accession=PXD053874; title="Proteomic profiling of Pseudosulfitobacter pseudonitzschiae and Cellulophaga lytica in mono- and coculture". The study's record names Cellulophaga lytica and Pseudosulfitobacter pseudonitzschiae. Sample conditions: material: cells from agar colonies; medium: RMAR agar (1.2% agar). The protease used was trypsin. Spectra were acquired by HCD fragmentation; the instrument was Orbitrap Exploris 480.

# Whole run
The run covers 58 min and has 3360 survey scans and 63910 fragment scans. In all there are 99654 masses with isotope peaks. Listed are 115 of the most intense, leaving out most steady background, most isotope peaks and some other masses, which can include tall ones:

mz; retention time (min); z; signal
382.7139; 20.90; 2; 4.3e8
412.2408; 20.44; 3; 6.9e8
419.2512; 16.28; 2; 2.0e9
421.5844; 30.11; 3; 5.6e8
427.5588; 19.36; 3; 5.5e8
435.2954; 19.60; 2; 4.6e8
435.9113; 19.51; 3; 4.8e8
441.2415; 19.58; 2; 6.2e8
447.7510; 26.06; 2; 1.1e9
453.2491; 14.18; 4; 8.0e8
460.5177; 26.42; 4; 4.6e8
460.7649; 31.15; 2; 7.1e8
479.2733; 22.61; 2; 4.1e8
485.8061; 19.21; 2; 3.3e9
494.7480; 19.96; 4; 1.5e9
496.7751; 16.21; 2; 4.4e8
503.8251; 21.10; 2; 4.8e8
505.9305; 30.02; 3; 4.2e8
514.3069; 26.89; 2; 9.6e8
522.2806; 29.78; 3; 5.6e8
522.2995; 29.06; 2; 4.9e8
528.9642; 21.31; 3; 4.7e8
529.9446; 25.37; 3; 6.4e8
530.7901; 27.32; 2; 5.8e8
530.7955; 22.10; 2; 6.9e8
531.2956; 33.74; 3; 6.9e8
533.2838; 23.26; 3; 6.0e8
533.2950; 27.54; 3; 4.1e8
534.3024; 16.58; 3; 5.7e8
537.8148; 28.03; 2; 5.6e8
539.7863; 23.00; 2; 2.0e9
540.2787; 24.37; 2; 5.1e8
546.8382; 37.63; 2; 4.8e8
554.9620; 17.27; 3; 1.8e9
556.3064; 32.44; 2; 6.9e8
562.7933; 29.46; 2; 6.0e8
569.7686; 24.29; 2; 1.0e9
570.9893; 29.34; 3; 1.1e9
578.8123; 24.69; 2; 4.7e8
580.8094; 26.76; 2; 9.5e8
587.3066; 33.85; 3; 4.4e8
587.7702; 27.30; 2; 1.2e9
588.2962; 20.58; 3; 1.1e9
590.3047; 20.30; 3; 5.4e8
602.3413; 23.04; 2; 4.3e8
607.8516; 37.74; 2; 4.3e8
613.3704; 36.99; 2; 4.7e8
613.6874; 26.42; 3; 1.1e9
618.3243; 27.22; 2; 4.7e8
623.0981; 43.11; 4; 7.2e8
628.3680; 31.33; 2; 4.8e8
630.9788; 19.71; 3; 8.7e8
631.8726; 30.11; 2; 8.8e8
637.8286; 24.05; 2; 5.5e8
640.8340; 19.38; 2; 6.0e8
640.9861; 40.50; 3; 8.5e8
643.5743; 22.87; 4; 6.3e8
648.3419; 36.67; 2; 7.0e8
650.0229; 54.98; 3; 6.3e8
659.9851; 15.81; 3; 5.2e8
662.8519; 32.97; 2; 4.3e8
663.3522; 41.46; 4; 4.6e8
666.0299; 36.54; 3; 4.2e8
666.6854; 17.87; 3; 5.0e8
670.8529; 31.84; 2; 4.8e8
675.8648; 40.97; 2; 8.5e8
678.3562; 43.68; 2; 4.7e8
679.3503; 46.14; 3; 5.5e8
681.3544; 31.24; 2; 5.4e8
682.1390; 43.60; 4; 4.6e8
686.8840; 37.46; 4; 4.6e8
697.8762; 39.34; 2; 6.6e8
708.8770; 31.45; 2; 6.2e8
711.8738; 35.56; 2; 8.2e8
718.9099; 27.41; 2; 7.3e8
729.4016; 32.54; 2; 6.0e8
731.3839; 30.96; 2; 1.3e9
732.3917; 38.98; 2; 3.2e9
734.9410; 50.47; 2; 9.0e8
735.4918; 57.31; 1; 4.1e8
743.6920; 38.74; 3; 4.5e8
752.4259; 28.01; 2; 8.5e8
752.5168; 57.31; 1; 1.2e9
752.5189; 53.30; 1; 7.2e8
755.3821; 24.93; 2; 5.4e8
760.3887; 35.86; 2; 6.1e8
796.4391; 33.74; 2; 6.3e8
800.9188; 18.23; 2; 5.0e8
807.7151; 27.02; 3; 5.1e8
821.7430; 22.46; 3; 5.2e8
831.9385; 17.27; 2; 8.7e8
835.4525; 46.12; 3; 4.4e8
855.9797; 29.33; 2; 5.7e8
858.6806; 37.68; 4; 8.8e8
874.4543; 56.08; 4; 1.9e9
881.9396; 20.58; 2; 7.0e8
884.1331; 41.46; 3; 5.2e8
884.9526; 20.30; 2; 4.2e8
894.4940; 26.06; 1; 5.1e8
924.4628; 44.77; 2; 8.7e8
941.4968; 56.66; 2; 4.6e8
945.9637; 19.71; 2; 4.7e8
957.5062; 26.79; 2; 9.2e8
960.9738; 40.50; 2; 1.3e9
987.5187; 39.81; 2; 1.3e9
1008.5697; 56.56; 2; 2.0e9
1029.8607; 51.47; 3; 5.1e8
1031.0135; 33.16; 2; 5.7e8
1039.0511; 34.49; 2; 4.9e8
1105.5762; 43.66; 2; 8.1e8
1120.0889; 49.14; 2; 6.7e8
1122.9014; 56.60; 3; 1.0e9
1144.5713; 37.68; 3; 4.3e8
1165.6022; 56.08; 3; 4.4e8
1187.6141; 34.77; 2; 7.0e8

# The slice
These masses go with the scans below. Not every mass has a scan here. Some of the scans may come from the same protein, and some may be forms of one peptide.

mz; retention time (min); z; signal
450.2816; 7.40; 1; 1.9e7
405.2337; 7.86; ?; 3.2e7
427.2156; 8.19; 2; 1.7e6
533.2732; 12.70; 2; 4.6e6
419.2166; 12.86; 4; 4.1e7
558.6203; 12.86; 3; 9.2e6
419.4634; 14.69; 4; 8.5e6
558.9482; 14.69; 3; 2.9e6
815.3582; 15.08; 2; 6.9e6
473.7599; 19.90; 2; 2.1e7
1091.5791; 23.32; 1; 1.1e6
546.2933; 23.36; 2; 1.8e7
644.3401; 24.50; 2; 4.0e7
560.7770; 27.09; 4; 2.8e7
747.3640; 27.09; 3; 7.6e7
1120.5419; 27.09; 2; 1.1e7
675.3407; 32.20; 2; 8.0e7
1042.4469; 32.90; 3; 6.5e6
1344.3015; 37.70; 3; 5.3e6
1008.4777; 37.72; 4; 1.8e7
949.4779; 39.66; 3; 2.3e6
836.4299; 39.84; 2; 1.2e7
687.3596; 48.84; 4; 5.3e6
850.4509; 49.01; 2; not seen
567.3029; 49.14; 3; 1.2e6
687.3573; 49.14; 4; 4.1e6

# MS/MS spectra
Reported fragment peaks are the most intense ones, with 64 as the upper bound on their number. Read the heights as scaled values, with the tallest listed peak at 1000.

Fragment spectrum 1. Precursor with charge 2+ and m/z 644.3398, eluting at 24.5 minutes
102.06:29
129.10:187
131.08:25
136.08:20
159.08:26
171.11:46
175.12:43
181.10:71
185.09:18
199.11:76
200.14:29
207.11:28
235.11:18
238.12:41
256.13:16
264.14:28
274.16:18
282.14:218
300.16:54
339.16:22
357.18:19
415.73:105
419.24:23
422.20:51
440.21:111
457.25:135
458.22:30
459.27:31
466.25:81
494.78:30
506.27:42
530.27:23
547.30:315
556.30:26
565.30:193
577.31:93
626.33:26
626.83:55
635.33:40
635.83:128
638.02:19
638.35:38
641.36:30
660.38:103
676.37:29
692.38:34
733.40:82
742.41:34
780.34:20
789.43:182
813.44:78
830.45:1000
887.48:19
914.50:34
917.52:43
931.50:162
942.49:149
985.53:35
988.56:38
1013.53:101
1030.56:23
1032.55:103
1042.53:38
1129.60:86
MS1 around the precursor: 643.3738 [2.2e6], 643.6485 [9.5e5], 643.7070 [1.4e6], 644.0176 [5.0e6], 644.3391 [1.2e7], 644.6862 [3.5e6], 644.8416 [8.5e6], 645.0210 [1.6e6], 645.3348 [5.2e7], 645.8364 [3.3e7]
Fragment assignments: 175.12: y_1 +R | 419.24: y_3 +PF | 506.27: y_4 +S | 577.31: y_5 +A | 676.37: y_6 +V | 733.40: y_7 +G | 830.45: y_8 +P | 415.73: y_8^2 | 931.50: y_9 +T | 466.25: y_9^2 | 1032.55: y_10 +T | 1129.60: y_11 +P | 565.30: y_11^2 | 159.08: b_2 +GT | 256.13: b_3 +P | 357.18: b_4 +T | 458.22: b_5 +T | 457.25: y_9-H2O^2 | 556.30: y_11-H2O^2 | 238.12: b_3-H2O | 339.16: b_4-H2O | 440.21: b_5-H2O | 131.08: a_2 | 635.33: precursor-H2O^2 | 171.11: VA internal | 181.10: TP-H2O internal | 185.09: SP internal | 199.11: TP internal | 282.14: TPT-H2O internal | 300.16: TPT internal
Top candidate: GTPTTPGVASPFR 0.99
Another precursor seems to contribute: ERIIETAEAKEIPFQR (3+), giving 547.30: y_4 | 641.36: b_5 | 660.38: y_5 | 742.41: b_6 | 789.43: y_6 | 813.44: b_7 | 917.52: y_7 | 942.49: b_8 | 988.56: y_8 | 1013.53: b_9

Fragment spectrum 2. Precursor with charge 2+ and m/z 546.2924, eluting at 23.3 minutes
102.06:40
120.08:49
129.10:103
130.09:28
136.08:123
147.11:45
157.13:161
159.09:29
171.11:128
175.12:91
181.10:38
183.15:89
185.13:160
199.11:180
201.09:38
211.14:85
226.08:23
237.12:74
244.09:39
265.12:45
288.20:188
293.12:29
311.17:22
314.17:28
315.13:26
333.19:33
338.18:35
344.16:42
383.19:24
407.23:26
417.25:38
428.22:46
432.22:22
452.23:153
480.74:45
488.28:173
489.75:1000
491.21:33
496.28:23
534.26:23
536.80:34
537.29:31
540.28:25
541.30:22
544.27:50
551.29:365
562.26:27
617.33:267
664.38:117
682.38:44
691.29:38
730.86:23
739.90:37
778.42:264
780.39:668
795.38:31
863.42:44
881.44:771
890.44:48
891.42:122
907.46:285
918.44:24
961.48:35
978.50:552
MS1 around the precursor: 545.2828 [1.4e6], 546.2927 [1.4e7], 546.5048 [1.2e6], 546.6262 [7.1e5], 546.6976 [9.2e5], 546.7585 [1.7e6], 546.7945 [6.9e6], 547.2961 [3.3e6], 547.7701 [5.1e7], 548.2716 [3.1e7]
Fragment assignments: 175.12: y_1 +R | 288.20: y_2 +I | 417.25: y_3 +E | 488.28: y_4 +A | 617.33: y_5 +E | 780.39: y_6 +Y | 881.44: y_7 +T | 978.50: y_8 +P | 489.75: y_8^2 | 211.14: b_2 +IP | 863.42: y_7-H2O | 432.22: y_7-H2O^2 | 480.74: y_8-H2O^2 | 183.15: a_2 | 537.29: precursor-H2O^2 | 171.11: PT-CO internal | 181.10: PT-H2O internal | 199.11: PT internal | 201.09: EA internal | 237.12: TY-CO internal | 265.12: TY internal | 293.12: YE internal | 314.17: AEI internal | 491.21: PTYE internal | 691.29: PTYEAE internal | 102.06: imm(E) | 136.08: imm(Y)
Top candidate: IPTYEAEIR 0.99

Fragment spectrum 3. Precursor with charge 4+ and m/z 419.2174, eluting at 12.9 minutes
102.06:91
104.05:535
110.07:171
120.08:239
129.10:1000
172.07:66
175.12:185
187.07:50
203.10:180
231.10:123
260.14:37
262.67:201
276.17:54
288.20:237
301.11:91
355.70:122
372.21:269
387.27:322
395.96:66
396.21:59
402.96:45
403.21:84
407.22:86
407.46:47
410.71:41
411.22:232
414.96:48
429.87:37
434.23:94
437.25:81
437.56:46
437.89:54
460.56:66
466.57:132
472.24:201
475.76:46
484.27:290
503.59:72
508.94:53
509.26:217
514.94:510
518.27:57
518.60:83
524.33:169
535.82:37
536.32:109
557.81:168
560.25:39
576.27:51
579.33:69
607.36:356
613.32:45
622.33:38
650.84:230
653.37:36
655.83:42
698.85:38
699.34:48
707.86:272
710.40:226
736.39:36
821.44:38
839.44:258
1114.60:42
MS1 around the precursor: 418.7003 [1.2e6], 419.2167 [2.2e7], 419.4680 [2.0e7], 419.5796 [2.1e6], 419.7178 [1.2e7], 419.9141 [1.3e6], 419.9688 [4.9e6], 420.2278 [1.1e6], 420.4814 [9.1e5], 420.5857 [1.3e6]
Fragment assignments: 175.12: y_1 +R | 288.20: y_2 +L | 387.27: y_3 +V | 524.33: y_4 +H | 262.67: y_4^2 | 653.37: y_5 +E | 710.40: y_6 +G | 355.70: y_6^2 | 839.44: y_7 +E | 484.27: y_8^2 +K | 1114.60: y_9 +F | 557.81: y_9^2 | 372.21: y_9^3 | 622.33: y_10^2 +E | 650.84: y_11^2 +G | 434.23: y_11^3 | 707.86: y_12^2 +N | 472.24: y_12^3 | 514.94: y_13^3 +K | 260.14: b_2 +MK | 560.25: b_5 +NGE | 429.87: b_11^3 | 821.44: y_7-H2O | 411.22: y_7-H2O^2 | 475.76: y_8-NH3^2 | 613.32: y_10-H2O^2 | 698.85: y_12-H2O^2 | 699.34: y_12-NH3^2 | 414.96: precursor-NH3^4 | 172.07: NG internal | 187.07: GE internal | 276.17: FK internal | 301.11: NGE internal | 102.06: imm(E) | 104.05: imm(M) | 110.07: imm(H) | 120.08: imm(F)
Top candidate: MKNGEFKEGEHVLR 0.99

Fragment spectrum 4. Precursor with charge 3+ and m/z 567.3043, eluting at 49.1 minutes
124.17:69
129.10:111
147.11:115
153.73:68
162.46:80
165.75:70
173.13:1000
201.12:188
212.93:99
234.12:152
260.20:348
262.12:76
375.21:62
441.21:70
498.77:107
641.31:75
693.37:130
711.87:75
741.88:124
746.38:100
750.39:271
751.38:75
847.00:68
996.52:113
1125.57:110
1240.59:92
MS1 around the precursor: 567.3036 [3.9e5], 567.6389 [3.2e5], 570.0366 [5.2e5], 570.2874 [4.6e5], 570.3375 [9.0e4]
Fragment assignments: 147.11: y_1 +K | 260.20: y_2 +L | 746.38: y_6 | 996.52: y_8 +HI | 498.77: y_8^2 | 1125.57: y_9 +E | 693.37: y_11^2 +FI | 750.39: y_12^2 +N | 201.12: b_2 +SL | 129.10: y_1-H2O | 741.88: y_12-NH3^2 | 173.13: a_2
Top candidate: SLNFIEHIIEEDLK 0.99

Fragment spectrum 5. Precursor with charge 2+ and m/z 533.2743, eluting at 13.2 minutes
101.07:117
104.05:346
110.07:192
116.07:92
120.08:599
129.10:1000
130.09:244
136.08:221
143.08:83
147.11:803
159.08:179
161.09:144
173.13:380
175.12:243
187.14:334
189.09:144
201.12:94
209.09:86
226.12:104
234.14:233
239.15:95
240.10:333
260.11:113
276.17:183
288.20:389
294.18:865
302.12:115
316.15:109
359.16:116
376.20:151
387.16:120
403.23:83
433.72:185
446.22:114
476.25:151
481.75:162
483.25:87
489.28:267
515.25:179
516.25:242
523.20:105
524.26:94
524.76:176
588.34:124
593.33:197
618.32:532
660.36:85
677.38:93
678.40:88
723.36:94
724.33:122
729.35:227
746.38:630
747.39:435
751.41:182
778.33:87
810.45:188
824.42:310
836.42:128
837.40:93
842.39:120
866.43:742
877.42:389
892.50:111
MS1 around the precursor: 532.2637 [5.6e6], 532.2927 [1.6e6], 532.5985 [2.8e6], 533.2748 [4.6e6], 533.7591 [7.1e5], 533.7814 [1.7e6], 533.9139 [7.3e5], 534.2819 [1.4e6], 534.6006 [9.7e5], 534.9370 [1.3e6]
Fragment assignments: 175.12: y_1 +R | 288.20: y_2 +L | 403.23: y_3 +D | 660.36: y_5 +KE | 747.39: y_6 +S | 476.25: y_8^2 +GF | 778.33: b_7 | 515.25: y_4-NH3 | 516.25: b_5-H2O | 524.26: precursor-H2O^2 | 524.76: precursor-NH3^2 | 120.08: imm(F)
Top candidate: NGFSKEDLR 0.90

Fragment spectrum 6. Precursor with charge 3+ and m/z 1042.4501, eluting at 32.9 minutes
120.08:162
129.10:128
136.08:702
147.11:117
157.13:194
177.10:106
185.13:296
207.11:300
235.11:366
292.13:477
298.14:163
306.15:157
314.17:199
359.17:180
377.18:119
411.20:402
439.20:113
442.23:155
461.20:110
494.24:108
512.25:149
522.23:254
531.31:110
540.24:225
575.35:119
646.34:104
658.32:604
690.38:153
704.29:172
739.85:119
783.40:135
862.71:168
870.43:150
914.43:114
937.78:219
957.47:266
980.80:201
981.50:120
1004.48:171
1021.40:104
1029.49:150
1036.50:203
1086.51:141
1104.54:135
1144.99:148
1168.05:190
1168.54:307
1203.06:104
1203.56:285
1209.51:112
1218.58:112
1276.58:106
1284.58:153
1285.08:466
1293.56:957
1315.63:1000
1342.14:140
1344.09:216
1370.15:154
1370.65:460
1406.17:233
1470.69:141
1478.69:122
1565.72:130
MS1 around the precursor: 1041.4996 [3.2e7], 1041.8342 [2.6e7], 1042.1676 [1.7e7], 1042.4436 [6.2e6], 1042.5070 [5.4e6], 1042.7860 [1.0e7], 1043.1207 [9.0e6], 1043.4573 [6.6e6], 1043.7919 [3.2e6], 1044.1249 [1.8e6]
Fragment assignments: 147.11: y_1 +K | 531.31: y_5 | 646.34: y_6 +D | 783.40: y_7 +H | 870.43: y_8 +S | 957.47: y_9 +S | 1104.54: y_10 +F | 1218.58: y_11 +N | 1315.63: y_12 +P | 658.32: y_12^2 | 1478.69: y_13 +Y | 739.85: y_13^2 | 1565.72: y_14 +S | 1144.99: y_20^2 | 1209.51: y_21^2 +E | 1293.56: y_23^2 +PA | 1344.09: y_24^2 +T | 235.11: b_2 +YA | 292.13: b_3 +G | 439.20: b_4 +F | 540.24: b_5 +T | 129.10: y_1-H2O | 1086.51: y_10-H2O | 522.23: b_5-H2O | 207.11: a_2 | 411.20: a_4 | 512.25: a_5 | 298.14: PAE internal | 306.15: GFT internal | 359.17: PNF internal | 377.18: AGFT internal | 461.20: PAEY internal | 704.29: PAEYNE internal | 120.08: imm(F) | 136.08: imm(Y)
Top candidate: YAGFTPAEYNEMGESYPNFSSHDEAALK 0.90
Another precursor seems to contribute: LAEAGLYAYNHNLDTSEDYYKDVISTR (3+), giving 185.13: b_2 | 314.17: b_3 | 442.23: b_5 | 575.35: y_5 | 690.38: y_6

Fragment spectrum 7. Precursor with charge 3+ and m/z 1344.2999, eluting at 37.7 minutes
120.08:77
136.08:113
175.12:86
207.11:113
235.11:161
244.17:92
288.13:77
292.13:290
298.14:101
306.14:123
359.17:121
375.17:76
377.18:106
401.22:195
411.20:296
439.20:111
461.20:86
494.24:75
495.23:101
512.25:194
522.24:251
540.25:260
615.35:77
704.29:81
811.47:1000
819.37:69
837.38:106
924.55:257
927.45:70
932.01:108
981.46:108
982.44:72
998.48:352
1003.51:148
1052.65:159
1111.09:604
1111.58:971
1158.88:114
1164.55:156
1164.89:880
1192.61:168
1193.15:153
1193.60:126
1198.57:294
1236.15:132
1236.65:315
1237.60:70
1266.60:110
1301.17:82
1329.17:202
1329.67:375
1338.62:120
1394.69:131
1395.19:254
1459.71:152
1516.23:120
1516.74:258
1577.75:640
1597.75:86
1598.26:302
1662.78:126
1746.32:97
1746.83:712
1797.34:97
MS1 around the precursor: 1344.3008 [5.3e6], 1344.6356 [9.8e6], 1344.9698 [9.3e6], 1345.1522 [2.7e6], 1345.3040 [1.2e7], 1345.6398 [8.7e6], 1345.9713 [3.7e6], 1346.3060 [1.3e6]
Relative to scan 6, this peptide measures about 905.55 Da heavier. Recurring here: that scan's b_2, b_3, b_4 and b_5. Shifted by that mass, divided by the ion's charge: that scan's y_1 to 1052.65 (y_9 here), y_12^2 to 1111.09 (y_20^2 here), y_13^2 to 1192.61 (y_21^2 here), y_20^2 to 1597.75 (y_28^2 here), y_23^2 to 1746.32 (y_31^2 here).
Fragment assignments: 175.12: y_1 +R | 401.22: y_3 +PE | 615.35: y_5 +TL | 811.47: y_7 +PV | 924.55: y_8 +I | 1052.65: y_9 +K | 932.01: y_17^2 | 1111.09: y_20^2 +PNF | 1192.61: y_21^2 +Y | 1236.15: y_22^2 +S | 1329.17: y_24^2 +GE | 1394.69: y_25^2 +M | 1516.23: y_27^2 +NE | 1597.75: y_28^2 +Y | 1746.32: y_31^2 +PAE | 235.11: b_2 +YA | 292.13: b_3 +G | 439.20: b_4 +F | 540.25: b_5 +T | 837.38: b_8 +PAE | 522.24: b_5-H2O | 819.37: b_8-H2O | 982.44: b_9-H2O | 207.11: a_2 | 411.20: a_4 | 512.25: a_5 | 1338.62: precursor-NH3^3 | 288.13: GFT-H2O internal | 298.14: PAE internal | 306.14: GFT internal | 359.17: PNF internal | 375.17: YPN internal | 377.18: AGFT internal | 461.20: PAEY internal | 704.29: PAEYNE internal | 120.08: imm(F) | 136.08: imm(Y) | 1236.65: y_22^2 iso1 | 1329.67: y_24^2 iso1 | 1395.19: y_25^2 iso1 | 1516.74: y_27^2 iso1 | 1598.26: y_28^2 iso1
Top candidate: YAGFTPAEYNEMGESYPNFSSHDEAALKIPVTLPER 0.99
Another precursor seems to contribute: ALLEEEQNAIPQDSFPVDVDAYPK (2+), giving 244.17: y_2 | 927.45: b_8 | 998.48: b_9 | 1003.51: y_9 | 1577.75: y_14

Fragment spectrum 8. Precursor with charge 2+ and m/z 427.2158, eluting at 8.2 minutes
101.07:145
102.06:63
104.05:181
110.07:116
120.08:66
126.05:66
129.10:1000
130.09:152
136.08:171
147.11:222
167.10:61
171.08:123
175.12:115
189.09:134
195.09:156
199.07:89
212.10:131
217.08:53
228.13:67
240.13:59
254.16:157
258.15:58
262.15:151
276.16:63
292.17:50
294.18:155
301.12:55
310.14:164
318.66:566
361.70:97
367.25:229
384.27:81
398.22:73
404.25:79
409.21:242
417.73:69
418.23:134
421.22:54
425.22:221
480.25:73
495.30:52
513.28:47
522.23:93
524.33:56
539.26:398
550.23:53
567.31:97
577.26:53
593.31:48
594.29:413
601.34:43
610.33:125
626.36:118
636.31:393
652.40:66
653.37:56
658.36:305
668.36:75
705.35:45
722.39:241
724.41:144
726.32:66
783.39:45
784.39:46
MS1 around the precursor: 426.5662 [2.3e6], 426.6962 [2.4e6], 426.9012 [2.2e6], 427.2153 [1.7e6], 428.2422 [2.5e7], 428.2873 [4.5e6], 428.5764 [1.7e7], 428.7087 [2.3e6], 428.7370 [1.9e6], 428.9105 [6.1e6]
Fragment assignments: 147.11: y_1 +K | 294.18: y_2 +F | 480.25: y_4 +GE | 594.29: y_5 +N | 722.39: y_6 +K | 361.70: y_6^2 | 129.10: y_1-H2O | 130.09: y_1-NH3 | 577.26: y_5-NH3 | 705.35: y_6-NH3 | 102.06: imm(E) | 104.05: imm(M) | 120.08: imm(F)
Top candidate: MKNGEFK 0.99
Another precursor seems to contribute: RPLQDTYKEK (3+), giving 254.16: b_2 | 276.16: y_2 | 367.25: b_3 | 404.25: y_3 | 495.30: b_4 | 567.31: y_4 | 610.33: b_5 | 668.36: y_5 | 783.39: y_6

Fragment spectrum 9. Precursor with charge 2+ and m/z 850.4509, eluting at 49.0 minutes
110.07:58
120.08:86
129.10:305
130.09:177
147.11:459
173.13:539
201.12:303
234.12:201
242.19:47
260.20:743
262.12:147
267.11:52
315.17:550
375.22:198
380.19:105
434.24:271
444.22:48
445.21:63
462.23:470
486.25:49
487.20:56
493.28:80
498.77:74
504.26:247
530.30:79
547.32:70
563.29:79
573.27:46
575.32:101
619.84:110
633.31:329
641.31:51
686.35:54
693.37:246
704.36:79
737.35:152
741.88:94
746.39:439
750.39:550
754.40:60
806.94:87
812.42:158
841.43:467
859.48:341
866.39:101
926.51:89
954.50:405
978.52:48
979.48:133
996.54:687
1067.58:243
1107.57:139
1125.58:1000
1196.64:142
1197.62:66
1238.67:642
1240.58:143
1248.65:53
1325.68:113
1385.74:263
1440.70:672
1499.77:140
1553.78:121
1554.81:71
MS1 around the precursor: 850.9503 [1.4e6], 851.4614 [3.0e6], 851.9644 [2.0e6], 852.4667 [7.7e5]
The same neutral mass as scan 4, at another charge and at about the same time. Shared peaks include that scan's y_1, y_2, y_6, y_8, y_8^2, y_9, y_11^2 and y_12^2.
Fragment assignments: 147.11: y_1 +K | 260.20: y_2 +L | 375.22: y_3 +D | 504.26: y_4 +E | 633.31: y_5 +E | 746.39: y_6 +I | 859.48: y_7 +I | 996.54: y_8 +H | 498.77: y_8^2 | 1125.58: y_9 +E | 563.29: y_9^2 | 1238.67: y_10 +I | 619.84: y_10^2 | 1385.74: y_11 +F | 693.37: y_11^2 | 1499.77: y_12 +N | 750.39: y_12^2 | 806.94: y_13^2 +L | 201.12: b_2 +SL | 315.17: b_3 +N | 462.23: b_4 +F | 575.32: b_5 +I | 704.36: b_6 +E | 841.43: b_7 +H | 954.50: b_8 +I | 1067.58: b_9 +I | 1196.64: b_10 +E | 1325.68: b_11 +E | 1440.70: b_12 +D | 1553.78: b_13 +L | 129.10: y_1-H2O | 130.09: y_1-NH3 | 242.19: y_2-H2O | 486.25: y_4-H2O | 1107.57: y_9-H2O | 741.88: y_12-NH3^2 | 444.22: b_4-H2O | 445.21: b_4-NH3 | 686.35: b_6-H2O | 173.13: a_2 | 434.24: a_4 | 547.32: a_5 | 926.51: a_8 | 234.12: NF-CO internal | 262.12: NF internal | 267.11: EH internal | 380.19: IEH internal | 487.20: IEED internal | 493.28: IEHI internal | 110.07: imm(H) | 120.08: imm(F)
Top candidate: SLNFIEHIIEEDLK 0.99

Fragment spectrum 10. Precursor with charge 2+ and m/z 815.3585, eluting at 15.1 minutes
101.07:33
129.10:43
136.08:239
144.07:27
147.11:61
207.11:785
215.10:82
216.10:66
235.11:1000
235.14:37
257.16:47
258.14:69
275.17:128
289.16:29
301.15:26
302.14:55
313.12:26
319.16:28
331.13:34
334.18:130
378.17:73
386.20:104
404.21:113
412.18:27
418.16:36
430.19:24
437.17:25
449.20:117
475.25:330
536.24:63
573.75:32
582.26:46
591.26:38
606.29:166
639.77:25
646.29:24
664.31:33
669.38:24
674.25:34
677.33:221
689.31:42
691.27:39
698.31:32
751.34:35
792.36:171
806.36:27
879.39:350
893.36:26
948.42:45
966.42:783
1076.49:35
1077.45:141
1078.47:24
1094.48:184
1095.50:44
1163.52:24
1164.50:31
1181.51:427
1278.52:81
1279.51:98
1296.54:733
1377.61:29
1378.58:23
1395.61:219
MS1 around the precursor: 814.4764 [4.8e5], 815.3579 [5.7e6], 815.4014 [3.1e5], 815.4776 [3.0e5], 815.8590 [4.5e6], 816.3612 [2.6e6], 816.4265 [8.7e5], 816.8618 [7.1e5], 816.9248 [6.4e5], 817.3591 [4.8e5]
Fragment assignments: 147.11: y_1 +K | 275.17: y_2 +Q | 404.21: y_3 +E | 475.25: y_4 +A | 606.29: y_5 +M | 677.33: y_6 +A | 792.36: y_7 +D | 879.39: y_8 +S | 966.42: y_9 +S | 1094.48: y_10 +Q | 1181.51: y_11 +S | 591.26: y_11^2 | 1296.54: y_12 +D | 1395.61: y_13 +V | 698.31: y_13^2 | 235.11: b_2 +AY | 334.18: b_3 +V | 449.20: b_4 +D | 536.24: b_5 +S | 129.10: y_1-H2O | 258.14: y_2-NH3 | 386.20: y_3-H2O | 1077.45: y_10-NH3 | 582.26: y_11-H2O^2 | 1278.52: y_12-H2O | 1279.51: y_12-NH3 | 639.77: y_12-H2O^2 | 1377.61: y_13-H2O | 1378.58: y_13-NH3 | 689.31: y_13-H2O^2 | 646.29: b_6-H2O | 207.11: a_2 | 806.36: precursor-H2O^2 | 215.10: VD internal | 216.10: SQ internal | 302.14: VDS internal | 331.13: DSQ internal | 378.17: YVD internal | 430.19: VDSQ internal | 101.07: imm(Q) | 136.08: imm(Y)
Top candidate: AYVDSQSSDAMAEQK 0.99

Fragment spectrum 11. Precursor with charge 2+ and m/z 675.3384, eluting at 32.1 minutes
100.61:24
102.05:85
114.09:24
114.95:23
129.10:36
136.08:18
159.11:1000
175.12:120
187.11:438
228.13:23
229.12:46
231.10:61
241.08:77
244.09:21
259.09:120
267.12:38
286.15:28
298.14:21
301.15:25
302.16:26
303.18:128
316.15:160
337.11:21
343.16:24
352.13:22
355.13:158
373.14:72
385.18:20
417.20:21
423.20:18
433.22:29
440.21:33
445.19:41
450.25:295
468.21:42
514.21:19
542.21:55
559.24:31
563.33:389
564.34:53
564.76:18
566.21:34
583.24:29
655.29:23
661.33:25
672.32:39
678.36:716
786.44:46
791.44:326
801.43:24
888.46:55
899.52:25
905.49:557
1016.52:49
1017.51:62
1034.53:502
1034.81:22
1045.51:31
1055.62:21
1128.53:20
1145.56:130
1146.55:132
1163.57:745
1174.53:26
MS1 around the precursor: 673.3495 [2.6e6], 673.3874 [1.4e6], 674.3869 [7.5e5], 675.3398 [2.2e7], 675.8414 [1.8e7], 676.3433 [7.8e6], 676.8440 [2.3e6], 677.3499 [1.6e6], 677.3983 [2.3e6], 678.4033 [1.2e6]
Fragment assignments: 175.12: y_1 +R | 303.18: y_2 +Q | 450.25: y_3 +F | 563.33: y_4 +L | 678.36: y_5 +D | 791.44: y_6 +L | 905.49: y_7 +N | 1034.53: y_8 +E | 1163.57: y_9 +E | 187.11: b_2 +SV | 316.15: b_3 +E | 445.19: b_4 +E | 559.24: b_5 +N | 672.32: b_6 +L | 286.15: y_2-NH3 | 433.22: y_3-NH3 | 661.33: y_5-NH3 | 888.46: y_7-NH3 | 1016.52: y_8-H2O | 1017.51: y_8-NH3 | 1145.56: y_9-H2O | 1146.55: y_9-NH3 | 298.14: b_3-H2O | 542.21: b_5-NH3 | 655.29: b_6-NH3 | 159.11: a_2 | 417.20: a_4 | 228.13: NL internal | 229.12: VE internal | 231.10: EE-CO internal | 241.08: EE-H2O internal | 244.09: EN internal | 259.09: EE internal | 343.16: NLD internal | 355.13: EEN-H2O internal | 373.14: EEN internal | 102.05: imm(E)
Top candidate: SVEENLDLFQR 0.99

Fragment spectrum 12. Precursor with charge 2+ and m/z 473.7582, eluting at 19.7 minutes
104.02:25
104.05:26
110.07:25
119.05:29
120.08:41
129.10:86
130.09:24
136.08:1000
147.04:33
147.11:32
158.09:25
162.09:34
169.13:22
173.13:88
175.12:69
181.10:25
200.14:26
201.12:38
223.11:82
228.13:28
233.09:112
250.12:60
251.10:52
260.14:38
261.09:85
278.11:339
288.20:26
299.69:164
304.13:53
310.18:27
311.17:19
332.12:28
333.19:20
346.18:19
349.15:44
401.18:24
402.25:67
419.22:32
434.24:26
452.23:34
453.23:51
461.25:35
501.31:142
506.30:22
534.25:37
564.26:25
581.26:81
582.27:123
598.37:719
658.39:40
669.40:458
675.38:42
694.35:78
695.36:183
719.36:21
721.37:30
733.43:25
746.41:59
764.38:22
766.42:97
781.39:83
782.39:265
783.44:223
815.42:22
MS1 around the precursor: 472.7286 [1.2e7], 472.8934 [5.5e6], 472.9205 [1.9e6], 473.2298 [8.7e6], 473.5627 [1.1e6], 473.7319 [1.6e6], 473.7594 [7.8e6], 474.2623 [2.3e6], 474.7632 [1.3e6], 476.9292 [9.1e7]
Fragment assignments: 175.12: y_1 +R | 288.20: y_2 +L | 402.25: y_3 +N | 501.31: y_4 +V | 598.37: y_5 +P | 299.69: y_5^2 | 669.40: y_6 +A | 783.44: y_7 +N | 278.11: b_2 +YN | 349.15: b_3 +A | 158.09: y_1-NH3 | 766.42: y_7-NH3 | 261.09: b_2-NH3 | 332.12: b_3-NH3 | 250.12: a_2 | 200.14: NL-CO internal | 228.13: NL internal | 311.17: PVN internal | 136.08: imm(Y)
Top candidate: YNAPVNLR 0.99

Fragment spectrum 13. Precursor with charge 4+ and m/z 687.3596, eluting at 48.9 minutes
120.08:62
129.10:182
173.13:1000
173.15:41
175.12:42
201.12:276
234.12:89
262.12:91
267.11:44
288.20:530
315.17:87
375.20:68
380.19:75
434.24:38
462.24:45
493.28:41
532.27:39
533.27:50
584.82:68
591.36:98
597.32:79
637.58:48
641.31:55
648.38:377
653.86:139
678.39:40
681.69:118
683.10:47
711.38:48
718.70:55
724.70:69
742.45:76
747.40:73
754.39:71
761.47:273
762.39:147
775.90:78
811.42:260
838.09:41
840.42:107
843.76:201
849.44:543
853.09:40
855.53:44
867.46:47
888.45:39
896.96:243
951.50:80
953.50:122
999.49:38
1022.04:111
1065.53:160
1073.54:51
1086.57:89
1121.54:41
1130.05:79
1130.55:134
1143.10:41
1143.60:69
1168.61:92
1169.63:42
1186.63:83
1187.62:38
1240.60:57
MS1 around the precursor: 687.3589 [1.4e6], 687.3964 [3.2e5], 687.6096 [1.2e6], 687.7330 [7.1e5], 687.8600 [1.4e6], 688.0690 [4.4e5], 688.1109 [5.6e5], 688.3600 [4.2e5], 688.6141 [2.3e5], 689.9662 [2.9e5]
Relative to scan 9, this peptide measures about 1046.52 Da heavier. Shared peaks include that scan's b_2, b_3 and b_4. Shifted by that mass, divided by the ion's charge: scan 9's y_8^2 to 1022.04 (y_17^2 here), y_9^2 to 1086.57 (y_18^2 here), y_10^2 to 1143.10 (y_19^2 here).
Fragment assignments: 175.12: y_1 +R | 288.20: y_2 +L | 532.27: y_4 +ED | 747.40: y_6 +SK | 951.50: y_8 +GF | 1065.53: y_9 +N | 533.27: y_9^2 | 597.32: y_10^2 +K | 653.86: y_11^2 +L | 711.38: y_12^2 +D | 775.90: y_13^2 +E | 840.42: y_14^2 +E | 896.96: y_15^2 +I | 953.50: y_16^2 +I | 1022.04: y_17^2 +H | 681.69: y_17^3 | 1086.57: y_18^2 +E | 724.70: y_18^3 | 1143.10: y_19^2 +I | 762.39: y_19^3 | 811.42: y_20^3 +F | 849.44: y_21^3 +N | 201.12: b_2 +SL | 315.17: b_3 +N | 462.24: b_4 +F | 888.45: y_15-NH3^2 | 173.13: a_2 | 434.24: a_4 | 683.10: precursor-NH3^4 | 234.12: NF-CO internal | 262.12: NF internal | 267.11: EH internal | 375.20: LNF internal | 380.19: IEH internal | 493.28: IEHI internal | 120.08: imm(F) | 1143.60: y_19^2 iso1
Top candidate: SLNFIEHIIEEDLKNGFSKEDLR 0.99
Another precursor seems to contribute: KVSITNVIDESIIGGFVLR (3+), giving 591.36: y_5 | 648.38: y_6 | 742.45: b_7 | 761.47: y_7 | 855.53: b_8 | 1186.63: b_11

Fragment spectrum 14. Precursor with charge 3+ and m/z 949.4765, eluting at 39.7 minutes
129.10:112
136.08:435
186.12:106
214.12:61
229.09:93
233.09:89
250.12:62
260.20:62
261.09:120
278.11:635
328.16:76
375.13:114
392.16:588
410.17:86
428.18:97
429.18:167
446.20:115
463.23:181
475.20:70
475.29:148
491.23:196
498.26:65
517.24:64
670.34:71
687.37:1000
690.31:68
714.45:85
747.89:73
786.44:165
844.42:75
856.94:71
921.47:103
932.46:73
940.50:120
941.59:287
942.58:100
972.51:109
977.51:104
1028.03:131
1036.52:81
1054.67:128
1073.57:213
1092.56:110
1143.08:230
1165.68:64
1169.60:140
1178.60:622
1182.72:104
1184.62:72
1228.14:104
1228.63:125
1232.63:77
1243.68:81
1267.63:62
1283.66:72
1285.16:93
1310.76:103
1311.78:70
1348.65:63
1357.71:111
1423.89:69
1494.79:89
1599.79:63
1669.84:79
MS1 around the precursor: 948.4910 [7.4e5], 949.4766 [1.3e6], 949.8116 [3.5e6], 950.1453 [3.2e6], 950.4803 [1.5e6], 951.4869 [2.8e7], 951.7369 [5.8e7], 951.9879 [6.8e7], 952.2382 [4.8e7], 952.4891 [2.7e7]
Fragment assignments: 260.20: y_2 +IK | 475.29: y_4 +NT | 687.37: y_6 +PD | 786.44: y_7 +V | 972.51: y_8 +W | 1073.57: y_9 +T | 1243.68: y_11 +GI | 1357.71: y_12 +N | 1494.79: y_13 +H | 747.89: y_13^2 | 856.94: y_15^2 +FA | 977.51: y_17^2 +IQ | 1028.03: y_18^2 +T | 1092.56: y_19^2 +E | 1143.08: y_20^2 +T | 1178.60: y_21^2 +A | 1228.14: y_22^2 +V | 1285.16: y_23^2 +N | 278.11: b_2 +YN | 392.16: b_3 +N | 491.23: b_4 +V | 129.10: y_1-H2O | 670.34: y_6-NH3 | 1169.60: y_21-H2O^2 | 261.09: b_2-NH3 | 375.13: b_3-NH3 | 250.12: a_2 | 463.23: a_4 | 186.12: NV-CO internal | 214.12: NV internal | 229.09: NN internal | 328.16: NNV internal | 428.18: PDNT internal | 136.08: imm(Y)
Top candidate: YNNVATETIQFAHNGITWVPDNTIK 0.99

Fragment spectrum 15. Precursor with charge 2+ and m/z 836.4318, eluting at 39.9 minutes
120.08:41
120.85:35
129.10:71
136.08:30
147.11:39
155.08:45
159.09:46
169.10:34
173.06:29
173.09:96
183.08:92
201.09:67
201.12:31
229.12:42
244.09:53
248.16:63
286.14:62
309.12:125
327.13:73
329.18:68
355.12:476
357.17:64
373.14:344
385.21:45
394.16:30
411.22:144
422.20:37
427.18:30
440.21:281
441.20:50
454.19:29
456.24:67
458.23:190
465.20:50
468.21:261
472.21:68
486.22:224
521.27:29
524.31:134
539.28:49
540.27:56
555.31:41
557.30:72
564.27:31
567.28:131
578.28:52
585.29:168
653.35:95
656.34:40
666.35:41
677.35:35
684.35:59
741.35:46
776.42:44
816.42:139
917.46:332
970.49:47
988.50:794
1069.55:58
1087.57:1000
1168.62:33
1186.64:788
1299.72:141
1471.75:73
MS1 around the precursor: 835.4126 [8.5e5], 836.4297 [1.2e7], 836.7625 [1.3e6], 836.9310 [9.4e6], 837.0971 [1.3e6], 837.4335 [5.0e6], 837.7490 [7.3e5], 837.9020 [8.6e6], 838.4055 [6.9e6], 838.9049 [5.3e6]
Fragment assignments: 147.11: y_1 +K | 248.16: y_2 +T | 411.22: y_3 +Y | 524.31: y_4 +L | 653.35: y_5 +E | 816.42: y_6 +Y | 917.46: y_7 +T | 988.50: y_8 +A | 1087.57: y_9 +V | 1186.64: y_10 +V | 1299.72: y_11 +I | 201.09: b_2 +EA | 373.14: b_4 +GD | 486.22: b_5 +I | 585.29: b_6 +V | 684.35: b_7 +V | 129.10: y_1-H2O | 970.49: y_8-H2O | 1069.55: y_9-H2O | 1168.62: y_10-H2O | 183.08: b_2-H2O | 355.12: b_4-H2O | 468.21: b_5-H2O | 567.28: b_6-H2O | 666.35: b_7-H2O | 173.09: a_2 | 458.23: a_5 | 557.30: a_6 | 173.06: GD internal | 201.12: DI-CO internal | 229.12: DI internal | 244.09: AGD internal | 286.14: GDI internal | 385.21: GDIV internal | 394.16: TYE internal | 465.20: ATYE internal | 136.08: imm(Y)
Top candidate: EAGDIVVATYELYTK 0.99

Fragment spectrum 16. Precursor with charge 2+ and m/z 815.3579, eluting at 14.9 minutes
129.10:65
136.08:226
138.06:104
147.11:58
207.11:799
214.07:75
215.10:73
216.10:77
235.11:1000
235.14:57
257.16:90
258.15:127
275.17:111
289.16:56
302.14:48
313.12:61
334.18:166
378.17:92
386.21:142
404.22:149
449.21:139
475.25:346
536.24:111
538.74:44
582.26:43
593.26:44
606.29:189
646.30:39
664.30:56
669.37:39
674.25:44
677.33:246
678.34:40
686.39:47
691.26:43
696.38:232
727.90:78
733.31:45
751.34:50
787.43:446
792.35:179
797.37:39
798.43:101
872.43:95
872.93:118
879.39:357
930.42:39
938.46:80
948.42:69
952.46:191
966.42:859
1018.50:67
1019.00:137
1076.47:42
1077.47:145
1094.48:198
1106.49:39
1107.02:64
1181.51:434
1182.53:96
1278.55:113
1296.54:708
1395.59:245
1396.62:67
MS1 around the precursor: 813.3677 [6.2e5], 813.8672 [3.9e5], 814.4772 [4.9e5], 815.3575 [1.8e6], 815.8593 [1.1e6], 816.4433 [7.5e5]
The same precursor as scan 10 and at about the same time. Shared peaks include that scan's y_6, y_7, y_8, y_9, y_10, y_11, y_12 and y_13.
Fragment assignments: 147.11: y_1 +K | 275.17: y_2 +Q | 404.22: y_3 +E | 475.25: y_4 +A | 606.29: y_5 +M | 677.33: y_6 +A | 792.35: y_7 +D | 879.39: y_8 +S | 966.42: y_9 +S | 1094.48: y_10 +Q | 1181.51: y_11 +S | 1296.54: y_12 +D | 1395.59: y_13 +V | 235.11: b_2 +AY | 334.18: b_3 +V | 449.21: b_4 +D | 536.24: b_5 +S | 664.30: b_6 +Q | 129.10: y_1-H2O | 257.16: y_2-H2O | 258.15: y_2-NH3 | 386.21: y_3-H2O | 948.42: y_9-H2O | 1076.47: y_10-H2O | 1077.47: y_10-NH3 | 538.74: y_10-H2O^2 | 582.26: y_11-H2O^2 | 1278.55: y_12-H2O | 733.31: b_7-H2O | 207.11: a_2 | 215.10: VD internal | 216.10: SQ internal | 302.14: VDS internal | 378.17: YVD internal | 136.08: imm(Y)
Top candidate: AYVDSQSSDAMAEQK 0.99

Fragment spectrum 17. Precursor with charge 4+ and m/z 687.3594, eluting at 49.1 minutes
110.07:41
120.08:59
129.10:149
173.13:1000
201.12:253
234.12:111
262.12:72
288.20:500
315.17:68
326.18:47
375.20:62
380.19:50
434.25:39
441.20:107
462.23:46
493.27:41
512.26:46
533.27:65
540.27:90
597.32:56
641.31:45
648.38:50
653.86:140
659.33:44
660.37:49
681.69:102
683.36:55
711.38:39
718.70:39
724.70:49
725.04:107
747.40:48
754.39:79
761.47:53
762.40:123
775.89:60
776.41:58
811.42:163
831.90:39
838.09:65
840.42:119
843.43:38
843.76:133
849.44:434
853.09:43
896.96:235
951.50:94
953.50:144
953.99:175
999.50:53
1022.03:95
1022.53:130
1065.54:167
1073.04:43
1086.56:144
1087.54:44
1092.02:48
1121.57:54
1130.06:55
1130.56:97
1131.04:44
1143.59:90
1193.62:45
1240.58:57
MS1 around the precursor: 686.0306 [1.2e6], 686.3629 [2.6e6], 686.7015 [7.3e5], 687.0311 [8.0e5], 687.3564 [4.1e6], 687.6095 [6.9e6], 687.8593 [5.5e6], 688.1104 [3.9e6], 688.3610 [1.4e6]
The same precursor as scan 13 and at about the same time. The peaks in common include that scan's y_16^2, y_17^2, y_17^3, y_18^2, y_18^3, y_19^3, y_20^3 and y_21^3.
Fragment assignments: 288.20: y_2 +LR | 660.37: y_5 +KED | 747.40: y_6 +S | 951.50: y_8 +GF | 1065.54: y_9 +N | 533.27: y_9^2 | 1193.62: y_10 +K | 597.32: y_10^2 | 653.86: y_11^2 +L | 711.38: y_12^2 +D | 775.89: y_13^2 +E | 840.42: y_14^2 +E | 896.96: y_15^2 +I | 953.50: y_16^2 +I | 1022.03: y_17^2 +H | 681.69: y_17^3 | 1086.56: y_18^2 +E | 724.70: y_18^3 | 762.40: y_19^3 +I | 811.42: y_20^3 +F | 849.44: y_21^3 +N | 201.12: b_2 +SL | 315.17: b_3 +N | 462.23: b_4 +F | 831.90: y_14-NH3^2 | 173.13: a_2 | 234.12: NF-CO internal | 262.12: NF internal | 375.20: LNF internal | 380.19: IEH internal | 493.27: IEHI internal | 110.07: imm(H) | 120.08: imm(F) | 725.04: y_18^3 iso1 | 1022.53: y_17^2 iso1
Top candidate: SLNFIEHIIEEDLKNGFSKEDLR 0.99

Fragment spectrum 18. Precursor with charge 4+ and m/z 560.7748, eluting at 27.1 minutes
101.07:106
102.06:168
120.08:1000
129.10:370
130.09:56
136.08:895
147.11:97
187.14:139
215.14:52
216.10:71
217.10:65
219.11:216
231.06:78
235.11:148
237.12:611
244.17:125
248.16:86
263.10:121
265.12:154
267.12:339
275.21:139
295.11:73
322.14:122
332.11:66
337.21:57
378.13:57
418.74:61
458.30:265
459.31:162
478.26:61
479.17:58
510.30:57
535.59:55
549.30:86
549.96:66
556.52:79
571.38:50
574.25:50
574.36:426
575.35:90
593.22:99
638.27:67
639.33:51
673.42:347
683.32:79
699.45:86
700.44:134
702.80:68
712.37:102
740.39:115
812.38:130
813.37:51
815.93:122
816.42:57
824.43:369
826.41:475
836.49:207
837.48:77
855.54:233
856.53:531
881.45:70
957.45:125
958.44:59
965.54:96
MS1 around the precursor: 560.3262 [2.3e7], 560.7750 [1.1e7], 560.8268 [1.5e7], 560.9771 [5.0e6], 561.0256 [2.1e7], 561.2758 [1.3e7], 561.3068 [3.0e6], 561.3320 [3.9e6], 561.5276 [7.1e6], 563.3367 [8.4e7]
Fragment assignments: 147.11: y_1 +K | 275.21: y_2 +K | 574.36: y_5 +DAI | 673.42: y_6 +V | 337.21: y_6^2 | 836.49: y_7 +Y | 418.74: y_7^2 | 965.54: y_8 +E | 740.39: y_12^2 | 824.43: y_14^2 +PA | 549.96: y_14^3 | 881.45: y_15^2 +N | 263.10: b_2 +FD | 378.13: b_3 +D | 479.17: b_4 +T | 593.22: b_5 +N | 574.25: b_10^2 | 638.27: b_11^2 +Q | 702.80: b_12^2 +E | 129.10: y_1-H2O | 130.09: y_1-NH3 | 815.93: y_14-NH3^2 | 235.11: a_2 | 556.52: precursor-NH3^4 | 216.10: TN internal | 231.06: DD internal | 332.11: DDT internal | 101.07: imm(Q) | 102.06: imm(E) | 120.08: imm(F) | 136.08: imm(Y)
Top candidate: FDDTNPAKEEQEYVDAIKK 0.99

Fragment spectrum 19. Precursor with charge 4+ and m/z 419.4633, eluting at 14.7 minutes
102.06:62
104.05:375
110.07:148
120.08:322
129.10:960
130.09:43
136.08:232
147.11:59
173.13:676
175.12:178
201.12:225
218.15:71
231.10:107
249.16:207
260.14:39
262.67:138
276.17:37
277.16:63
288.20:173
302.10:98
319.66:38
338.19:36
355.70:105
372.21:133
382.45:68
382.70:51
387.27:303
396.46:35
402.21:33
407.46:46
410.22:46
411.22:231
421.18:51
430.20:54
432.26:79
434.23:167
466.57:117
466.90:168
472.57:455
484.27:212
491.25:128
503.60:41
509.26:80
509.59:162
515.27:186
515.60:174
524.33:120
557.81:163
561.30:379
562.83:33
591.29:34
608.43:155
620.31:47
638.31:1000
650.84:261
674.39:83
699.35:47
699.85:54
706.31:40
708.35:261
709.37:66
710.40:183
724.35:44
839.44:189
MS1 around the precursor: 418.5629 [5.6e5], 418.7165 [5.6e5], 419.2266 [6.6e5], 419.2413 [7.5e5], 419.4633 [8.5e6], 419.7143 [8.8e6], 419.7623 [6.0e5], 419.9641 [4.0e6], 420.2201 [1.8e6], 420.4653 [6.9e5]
Relative to scan 3, the neutral mass is about 0.98 Da heavier. Recurring here: that scan's y_6, y_6^2, y_7, y_8^2, y_9^2, y_9^3, y_11^2 and y_11^3. Moved by the same mass, divided by the ion's charge: scan 3's b_11^3 to 430.20, y_12^2 to 708.35, y_12^3 to 472.57, y_13^3 to 515.27.
Fragment assignments: 175.12: y_1 +R | 288.20: y_2 +L | 387.27: y_3 +V | 524.33: y_4 +H | 262.67: y_4^2 | 710.40: y_6 +GE | 355.70: y_6^2 | 839.44: y_7 +E | 484.27: y_8^2 +K | 557.81: y_9^2 +F | 372.21: y_9^3 | 650.84: y_11^2 +GE | 434.23: y_11^3 | 708.35: y_12^2 +N[+0.9840] | 472.57: y_12^3 | 515.27: y_13^3 +K | 260.14: b_2 +MK | 430.20: b_11^3 | 411.22: y_7-H2O^2 | 699.35: y_12-H2O^2 | 276.17: FK internal | 302.10: N[+0.9840]GE internal | 102.06: imm(E) | 104.05: imm(M) | 110.07: imm(H) | 120.08: imm(F) | 699.85: y_12-H2O^2 iso1
Top candidate: MKN[+0.9840]GEFKEGEHVLR 0.99

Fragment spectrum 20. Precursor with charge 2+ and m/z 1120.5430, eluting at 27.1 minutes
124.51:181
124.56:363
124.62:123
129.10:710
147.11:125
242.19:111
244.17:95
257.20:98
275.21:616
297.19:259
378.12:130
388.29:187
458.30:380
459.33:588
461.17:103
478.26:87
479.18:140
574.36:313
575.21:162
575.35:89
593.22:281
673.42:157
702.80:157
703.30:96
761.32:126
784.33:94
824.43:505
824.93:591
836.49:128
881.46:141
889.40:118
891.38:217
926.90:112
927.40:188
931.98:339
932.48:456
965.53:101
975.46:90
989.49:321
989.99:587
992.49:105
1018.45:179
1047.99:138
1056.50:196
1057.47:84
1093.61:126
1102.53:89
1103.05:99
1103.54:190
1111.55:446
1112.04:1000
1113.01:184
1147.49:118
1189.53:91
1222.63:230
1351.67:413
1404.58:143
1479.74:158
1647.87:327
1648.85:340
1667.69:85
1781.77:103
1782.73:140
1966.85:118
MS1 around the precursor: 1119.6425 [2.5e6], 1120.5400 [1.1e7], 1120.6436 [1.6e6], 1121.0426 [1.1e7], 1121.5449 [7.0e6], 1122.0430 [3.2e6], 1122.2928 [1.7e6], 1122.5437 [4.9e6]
The same neutral mass as scan 18, in a different charge state and at about the same time. Recurring here: that scan's y_1, y_2, y_5, y_6, y_7, y_8, y_14^2 and y_15^2.
Fragment assignments: 147.11: y_1 +K | 275.21: y_2 +K | 388.29: y_3 +I | 459.33: y_4 +A | 574.36: y_5 +D | 673.42: y_6 +V | 836.49: y_7 +Y | 965.53: y_8 +E | 1093.61: y_9 +Q | 1222.63: y_10 +E | 1351.67: y_11 +E | 1647.87: y_14 +PAK | 824.43: y_14^2 | 881.46: y_15^2 +N | 931.98: y_16^2 +T | 989.49: y_17^2 +D | 378.12: b_3 +FDD | 479.18: b_4 +T | 593.22: b_5 +N | 761.32: b_7 +PA | 889.40: b_8 +K | 1018.45: b_9 +E | 1147.49: b_10 +E | 1404.58: b_12 +QE | 702.80: b_12^2 | 784.33: b_13^2 +Y | 1781.77: b_15 +VD | 891.38: b_15^2 | 926.90: b_16^2 +A | 129.10: y_1-H2O | 257.20: y_2-H2O | 461.17: b_4-H2O | 575.21: b_5-H2O | 1111.55: precursor-H2O^2 | 1112.04: precursor-NH3^2 | 242.19: IK internal | 297.19: PAK internal | 824.93: y_14^2 iso1 | 932.48: y_16^2 iso1 | 989.99: y_17^2 iso1
Top candidate: FDDTNPAKEEQEYVDAIKK 0.99

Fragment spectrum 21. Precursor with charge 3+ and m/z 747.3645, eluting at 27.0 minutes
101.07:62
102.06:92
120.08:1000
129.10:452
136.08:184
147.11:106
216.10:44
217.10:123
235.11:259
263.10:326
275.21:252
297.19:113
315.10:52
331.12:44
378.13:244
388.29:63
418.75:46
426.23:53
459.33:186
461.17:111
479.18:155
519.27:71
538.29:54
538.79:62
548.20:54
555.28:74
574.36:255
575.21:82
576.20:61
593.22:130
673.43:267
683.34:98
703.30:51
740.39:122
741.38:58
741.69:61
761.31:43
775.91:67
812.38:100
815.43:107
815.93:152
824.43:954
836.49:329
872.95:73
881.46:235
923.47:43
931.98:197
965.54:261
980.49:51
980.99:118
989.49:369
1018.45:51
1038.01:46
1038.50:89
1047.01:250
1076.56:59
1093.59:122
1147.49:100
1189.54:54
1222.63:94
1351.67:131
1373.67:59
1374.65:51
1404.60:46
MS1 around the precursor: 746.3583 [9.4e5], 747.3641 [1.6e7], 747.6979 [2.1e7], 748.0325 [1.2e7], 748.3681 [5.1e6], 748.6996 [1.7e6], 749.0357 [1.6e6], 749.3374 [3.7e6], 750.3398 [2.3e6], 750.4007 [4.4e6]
Same neutral mass as scan 20, in a different charge state and at about the same time. Shared peaks include that scan's y_8, y_9, y_10, y_11, y_14^2, y_15^2, y_16^2 and y_17^2.
Fragment assignments: 147.11: y_1 +K | 275.21: y_2 +K | 388.29: y_3 +I | 459.33: y_4 +A | 574.36: y_5 +D | 673.43: y_6 +V | 836.49: y_7 +Y | 418.75: y_7^2 | 965.54: y_8 +E | 1093.59: y_9 +Q | 1222.63: y_10 +E | 1351.67: y_11 +E | 740.39: y_12^2 +K | 775.91: y_13^2 +A | 824.43: y_14^2 +P | 881.46: y_15^2 +N | 931.98: y_16^2 +T | 989.49: y_17^2 +D | 1047.01: y_18^2 +D | 263.10: b_2 +FD | 378.13: b_3 +D | 479.18: b_4 +T | 593.22: b_5 +N | 761.31: b_7 +PA | 1018.45: b_9 +KE | 1147.49: b_10 +E | 1404.60: b_12 +QE | 129.10: y_1-H2O | 1076.56: y_9-NH3 | 538.29: y_9-H2O^2 | 538.79: y_9-NH3^2 | 815.43: y_14-H2O^2 | 815.93: y_14-NH3^2 | 872.95: y_15-NH3^2 | 923.47: y_16-NH3^2 | 980.49: y_17-H2O^2 | 980.99: y_17-NH3^2 | 1038.01: y_18-H2O^2 | 461.17: b_4-H2O | 575.21: b_5-H2O | 576.20: b_5-NH3 | 235.11: a_2 | 741.69: precursor-NH3^3 | 216.10: TN internal | 297.19: PAK internal | 331.12: DTN internal | 426.23: PAKE internal | 555.28: PAKEE internal | 683.34: PAKEEQ internal | 101.07: imm(Q) | 102.06: imm(E) | 120.08: imm(F) | 136.08: imm(Y)
Top candidate: FDDTNPAKEEQEYVDAIKK 0.99

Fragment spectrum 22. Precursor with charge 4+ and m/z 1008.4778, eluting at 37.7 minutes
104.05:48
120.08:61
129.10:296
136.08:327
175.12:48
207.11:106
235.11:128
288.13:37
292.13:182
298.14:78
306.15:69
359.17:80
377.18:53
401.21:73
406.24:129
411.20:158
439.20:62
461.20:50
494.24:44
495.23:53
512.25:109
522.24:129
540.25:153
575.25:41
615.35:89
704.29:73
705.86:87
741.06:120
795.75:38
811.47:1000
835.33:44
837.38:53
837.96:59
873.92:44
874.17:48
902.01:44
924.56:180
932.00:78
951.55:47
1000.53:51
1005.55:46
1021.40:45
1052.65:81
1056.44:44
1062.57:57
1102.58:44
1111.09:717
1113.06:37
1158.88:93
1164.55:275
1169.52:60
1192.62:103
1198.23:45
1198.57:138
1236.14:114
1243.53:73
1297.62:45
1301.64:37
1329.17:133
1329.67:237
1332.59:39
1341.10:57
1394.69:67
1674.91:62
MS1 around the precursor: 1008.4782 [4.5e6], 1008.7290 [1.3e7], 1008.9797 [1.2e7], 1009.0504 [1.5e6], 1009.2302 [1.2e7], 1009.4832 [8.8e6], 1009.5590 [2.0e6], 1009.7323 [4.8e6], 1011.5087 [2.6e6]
The same neutral mass as scan 7, at another charge and at about the same time. The peaks in common include that scan's y_8, y_9, y_17^2, y_20^2, y_21^2, y_22^2, y_24^2 and y_25^2.
Fragment assignments: 175.12: y_1 +R | 401.21: y_3 +PE | 615.35: y_5 +TL | 811.47: y_7 +PV | 406.24: y_7^2 | 924.56: y_8 +I | 1052.65: y_9 +K | 932.00: y_17^2 | 1005.55: y_18^2 +F | 1062.57: y_19^2 +N | 1111.09: y_20^2 +P | 741.06: y_20^3 | 1192.62: y_21^2 +Y | 1236.14: y_22^2 +S | 1329.17: y_24^2 +GE | 1394.69: y_25^2 +M | 1164.55: y_31^3 | 1198.23: y_32^3 +T | 235.11: b_2 +YA | 292.13: b_3 +G | 439.20: b_4 +F | 540.25: b_5 +T | 837.38: b_8 +PAE | 1243.53: b_11 +YNE | 1102.58: y_20-NH3^2 | 522.24: b_5-H2O | 207.11: a_2 | 411.20: a_4 | 512.25: a_5 | 288.13: GFT-H2O internal | 298.14: PAE internal | 306.15: GFT internal | 359.17: PNF internal | 377.18: AGFT internal | 461.20: PAEY internal | 575.25: PAEYN internal | 704.29: PAEYNE internal | 104.05: imm(M) | 120.08: imm(F) | 136.08: imm(Y) | 1198.57: y_32^3 iso1 | 1329.67: y_24^2 iso1
Top candidate: YAGFTPAEYNEMGESYPNFSSHDEAALKIPVTLPER 0.99

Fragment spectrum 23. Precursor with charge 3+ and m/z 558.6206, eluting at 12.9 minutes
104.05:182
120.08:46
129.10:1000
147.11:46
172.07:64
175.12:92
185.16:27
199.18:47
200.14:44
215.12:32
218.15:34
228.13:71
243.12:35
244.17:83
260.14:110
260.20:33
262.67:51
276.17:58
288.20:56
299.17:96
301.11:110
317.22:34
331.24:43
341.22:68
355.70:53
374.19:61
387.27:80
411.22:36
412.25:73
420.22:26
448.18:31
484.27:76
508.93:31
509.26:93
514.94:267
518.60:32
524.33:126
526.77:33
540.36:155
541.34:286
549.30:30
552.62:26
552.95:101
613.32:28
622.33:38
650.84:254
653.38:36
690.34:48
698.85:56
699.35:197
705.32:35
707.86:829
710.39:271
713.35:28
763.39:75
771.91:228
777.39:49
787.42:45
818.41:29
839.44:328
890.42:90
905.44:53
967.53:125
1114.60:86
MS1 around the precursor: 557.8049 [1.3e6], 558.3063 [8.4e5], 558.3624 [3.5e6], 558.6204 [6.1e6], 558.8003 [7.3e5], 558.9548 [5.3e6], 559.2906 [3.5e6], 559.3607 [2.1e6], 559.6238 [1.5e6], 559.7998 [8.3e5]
Same neutral mass as scan 3, in a different charge state and at about the same time. Recurring here: scan 3's y_6^2, y_7, y_8^2, y_9, y_10^2, y_11^2, y_12^2 and y_13^3.
Fragment assignments: 175.12: y_1 +R | 288.20: y_2 +L | 387.27: y_3 +V | 524.33: y_4 +H | 262.67: y_4^2 | 653.38: y_5 +E | 710.39: y_6 +G | 355.70: y_6^2 | 839.44: y_7 +E | 420.22: y_7^2 | 967.53: y_8 +K | 484.27: y_8^2 | 1114.60: y_9 +F | 622.33: y_10^2 +E | 650.84: y_11^2 +G | 707.86: y_12^2 +N | 771.91: y_13^2 +K | 514.94: y_13^3 | 260.14: b_2 +MK | 374.19: b_3 +N | 411.22: y_7-H2O^2 | 613.32: y_10-H2O^2 | 698.85: y_12-H2O^2 | 699.35: y_12-NH3^2 | 763.39: y_13-NH3^2 | 243.12: b_2-NH3 | 552.62: precursor-H2O^3 | 552.95: precursor-NH3^3 | 172.07: NG internal | 276.17: FK internal | 301.11: NGE internal | 448.18: NGEF internal | 104.05: imm(M) | 120.08: imm(F)
Top candidate: MKNGEFKEGEHVLR 0.99

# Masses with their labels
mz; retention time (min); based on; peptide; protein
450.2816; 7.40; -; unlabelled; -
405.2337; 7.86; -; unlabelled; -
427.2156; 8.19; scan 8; MKNGEFK; Glutamine--tRNA ligase (F0RHA9)
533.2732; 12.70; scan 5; NGFSKEDLR; Glutamine--tRNA ligase (F0RHA9)
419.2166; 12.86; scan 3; MKNGEFKEGEHVLR; Glutamine--tRNA ligase (F0RHA9)
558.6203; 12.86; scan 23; MKNGEFKEGEHVLR; Glutamine--tRNA ligase (F0RHA9)
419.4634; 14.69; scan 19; MKN[+0.9840]GEFKEGEHVLR; Glutamine--tRNA ligase (F0RHA9)
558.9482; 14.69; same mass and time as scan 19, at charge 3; MKN[+0.9840]GEFKEGEHVLR; Glutamine--tRNA ligase (F0RHA9)
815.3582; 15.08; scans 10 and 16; AYVDSQSSDAMAEQK; Glutamine--tRNA ligase (F0RHA9)
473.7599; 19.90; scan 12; YNAPVNLR; Glutamine--tRNA ligase (F0RHA9)
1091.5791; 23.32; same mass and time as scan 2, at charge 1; IPTYEAEIR; DUF5017 domain-containing protein (F0REV7)
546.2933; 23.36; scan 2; IPTYEAEIR; DUF5017 domain-containing protein (F0REV7)
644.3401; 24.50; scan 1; GTPTTPGVASPFR; Glutamine--tRNA ligase (F0RHA9)
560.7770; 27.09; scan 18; FDDTNPAKEEQEYVDAIKK; Glutamine--tRNA ligase (F0RHA9)
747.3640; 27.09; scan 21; FDDTNPAKEEQEYVDAIKK; Glutamine--tRNA ligase (F0RHA9)
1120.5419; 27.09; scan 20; FDDTNPAKEEQEYVDAIKK; Glutamine--tRNA ligase (F0RHA9)
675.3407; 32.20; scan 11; SVEENLDLFQR; Glutamine--tRNA ligase (F0RHA9)
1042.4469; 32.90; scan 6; YAGFTPAEYNEMGESYPNFSSHDEAALK; DUF5017 domain-containing protein (F0REV7)
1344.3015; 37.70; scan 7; YAGFTPAEYNEMGESYPNFSSHDEAALKIPVTLPER; DUF5017 domain-containing protein (F0REV7)
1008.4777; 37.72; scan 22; YAGFTPAEYNEMGESYPNFSSHDEAALKIPVTLPER; DUF5017 domain-containing protein (F0REV7)
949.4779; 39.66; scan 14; YNNVATETIQFAHNGITWVPDNTIK; DUF5017 domain-containing protein (F0REV7)
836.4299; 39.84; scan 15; EAGDIVVATYELYTK; DUF5017 domain-containing protein (F0REV7)
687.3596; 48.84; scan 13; SLNFIEHIIEEDLKNGFSKEDLR; Glutamine--tRNA ligase (F0RHA9)
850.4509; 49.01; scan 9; SLNFIEHIIEEDLK; Glutamine--tRNA ligase (F0RHA9)
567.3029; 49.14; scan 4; SLNFIEHIIEEDLK; Glutamine--tRNA ligase (F0RHA9)
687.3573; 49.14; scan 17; SLNFIEHIIEEDLKNGFSKEDLR; Glutamine--tRNA ligase (F0RHA9)

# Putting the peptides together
- Scans 1, 3, 4, 5, 8, 9, 10, 11, 12, 13, 16, 17, 18, 19, 20, 21 and 23: 10 peptides of Glutamine--tRNA ligase (Celly_1323, F0RHA9). These scans cover residues 7-29, 58-84, 119-146 and 149-173 of its 561 residues.
- Scans 2, 6, 7, 14, 15 and 22: 5 peptides of DUF5017 domain-containing protein (Celly_1083, F0REV7). These scans cover residues 108-116, 185-220, 227-241 and 271-295 of its 377 residues.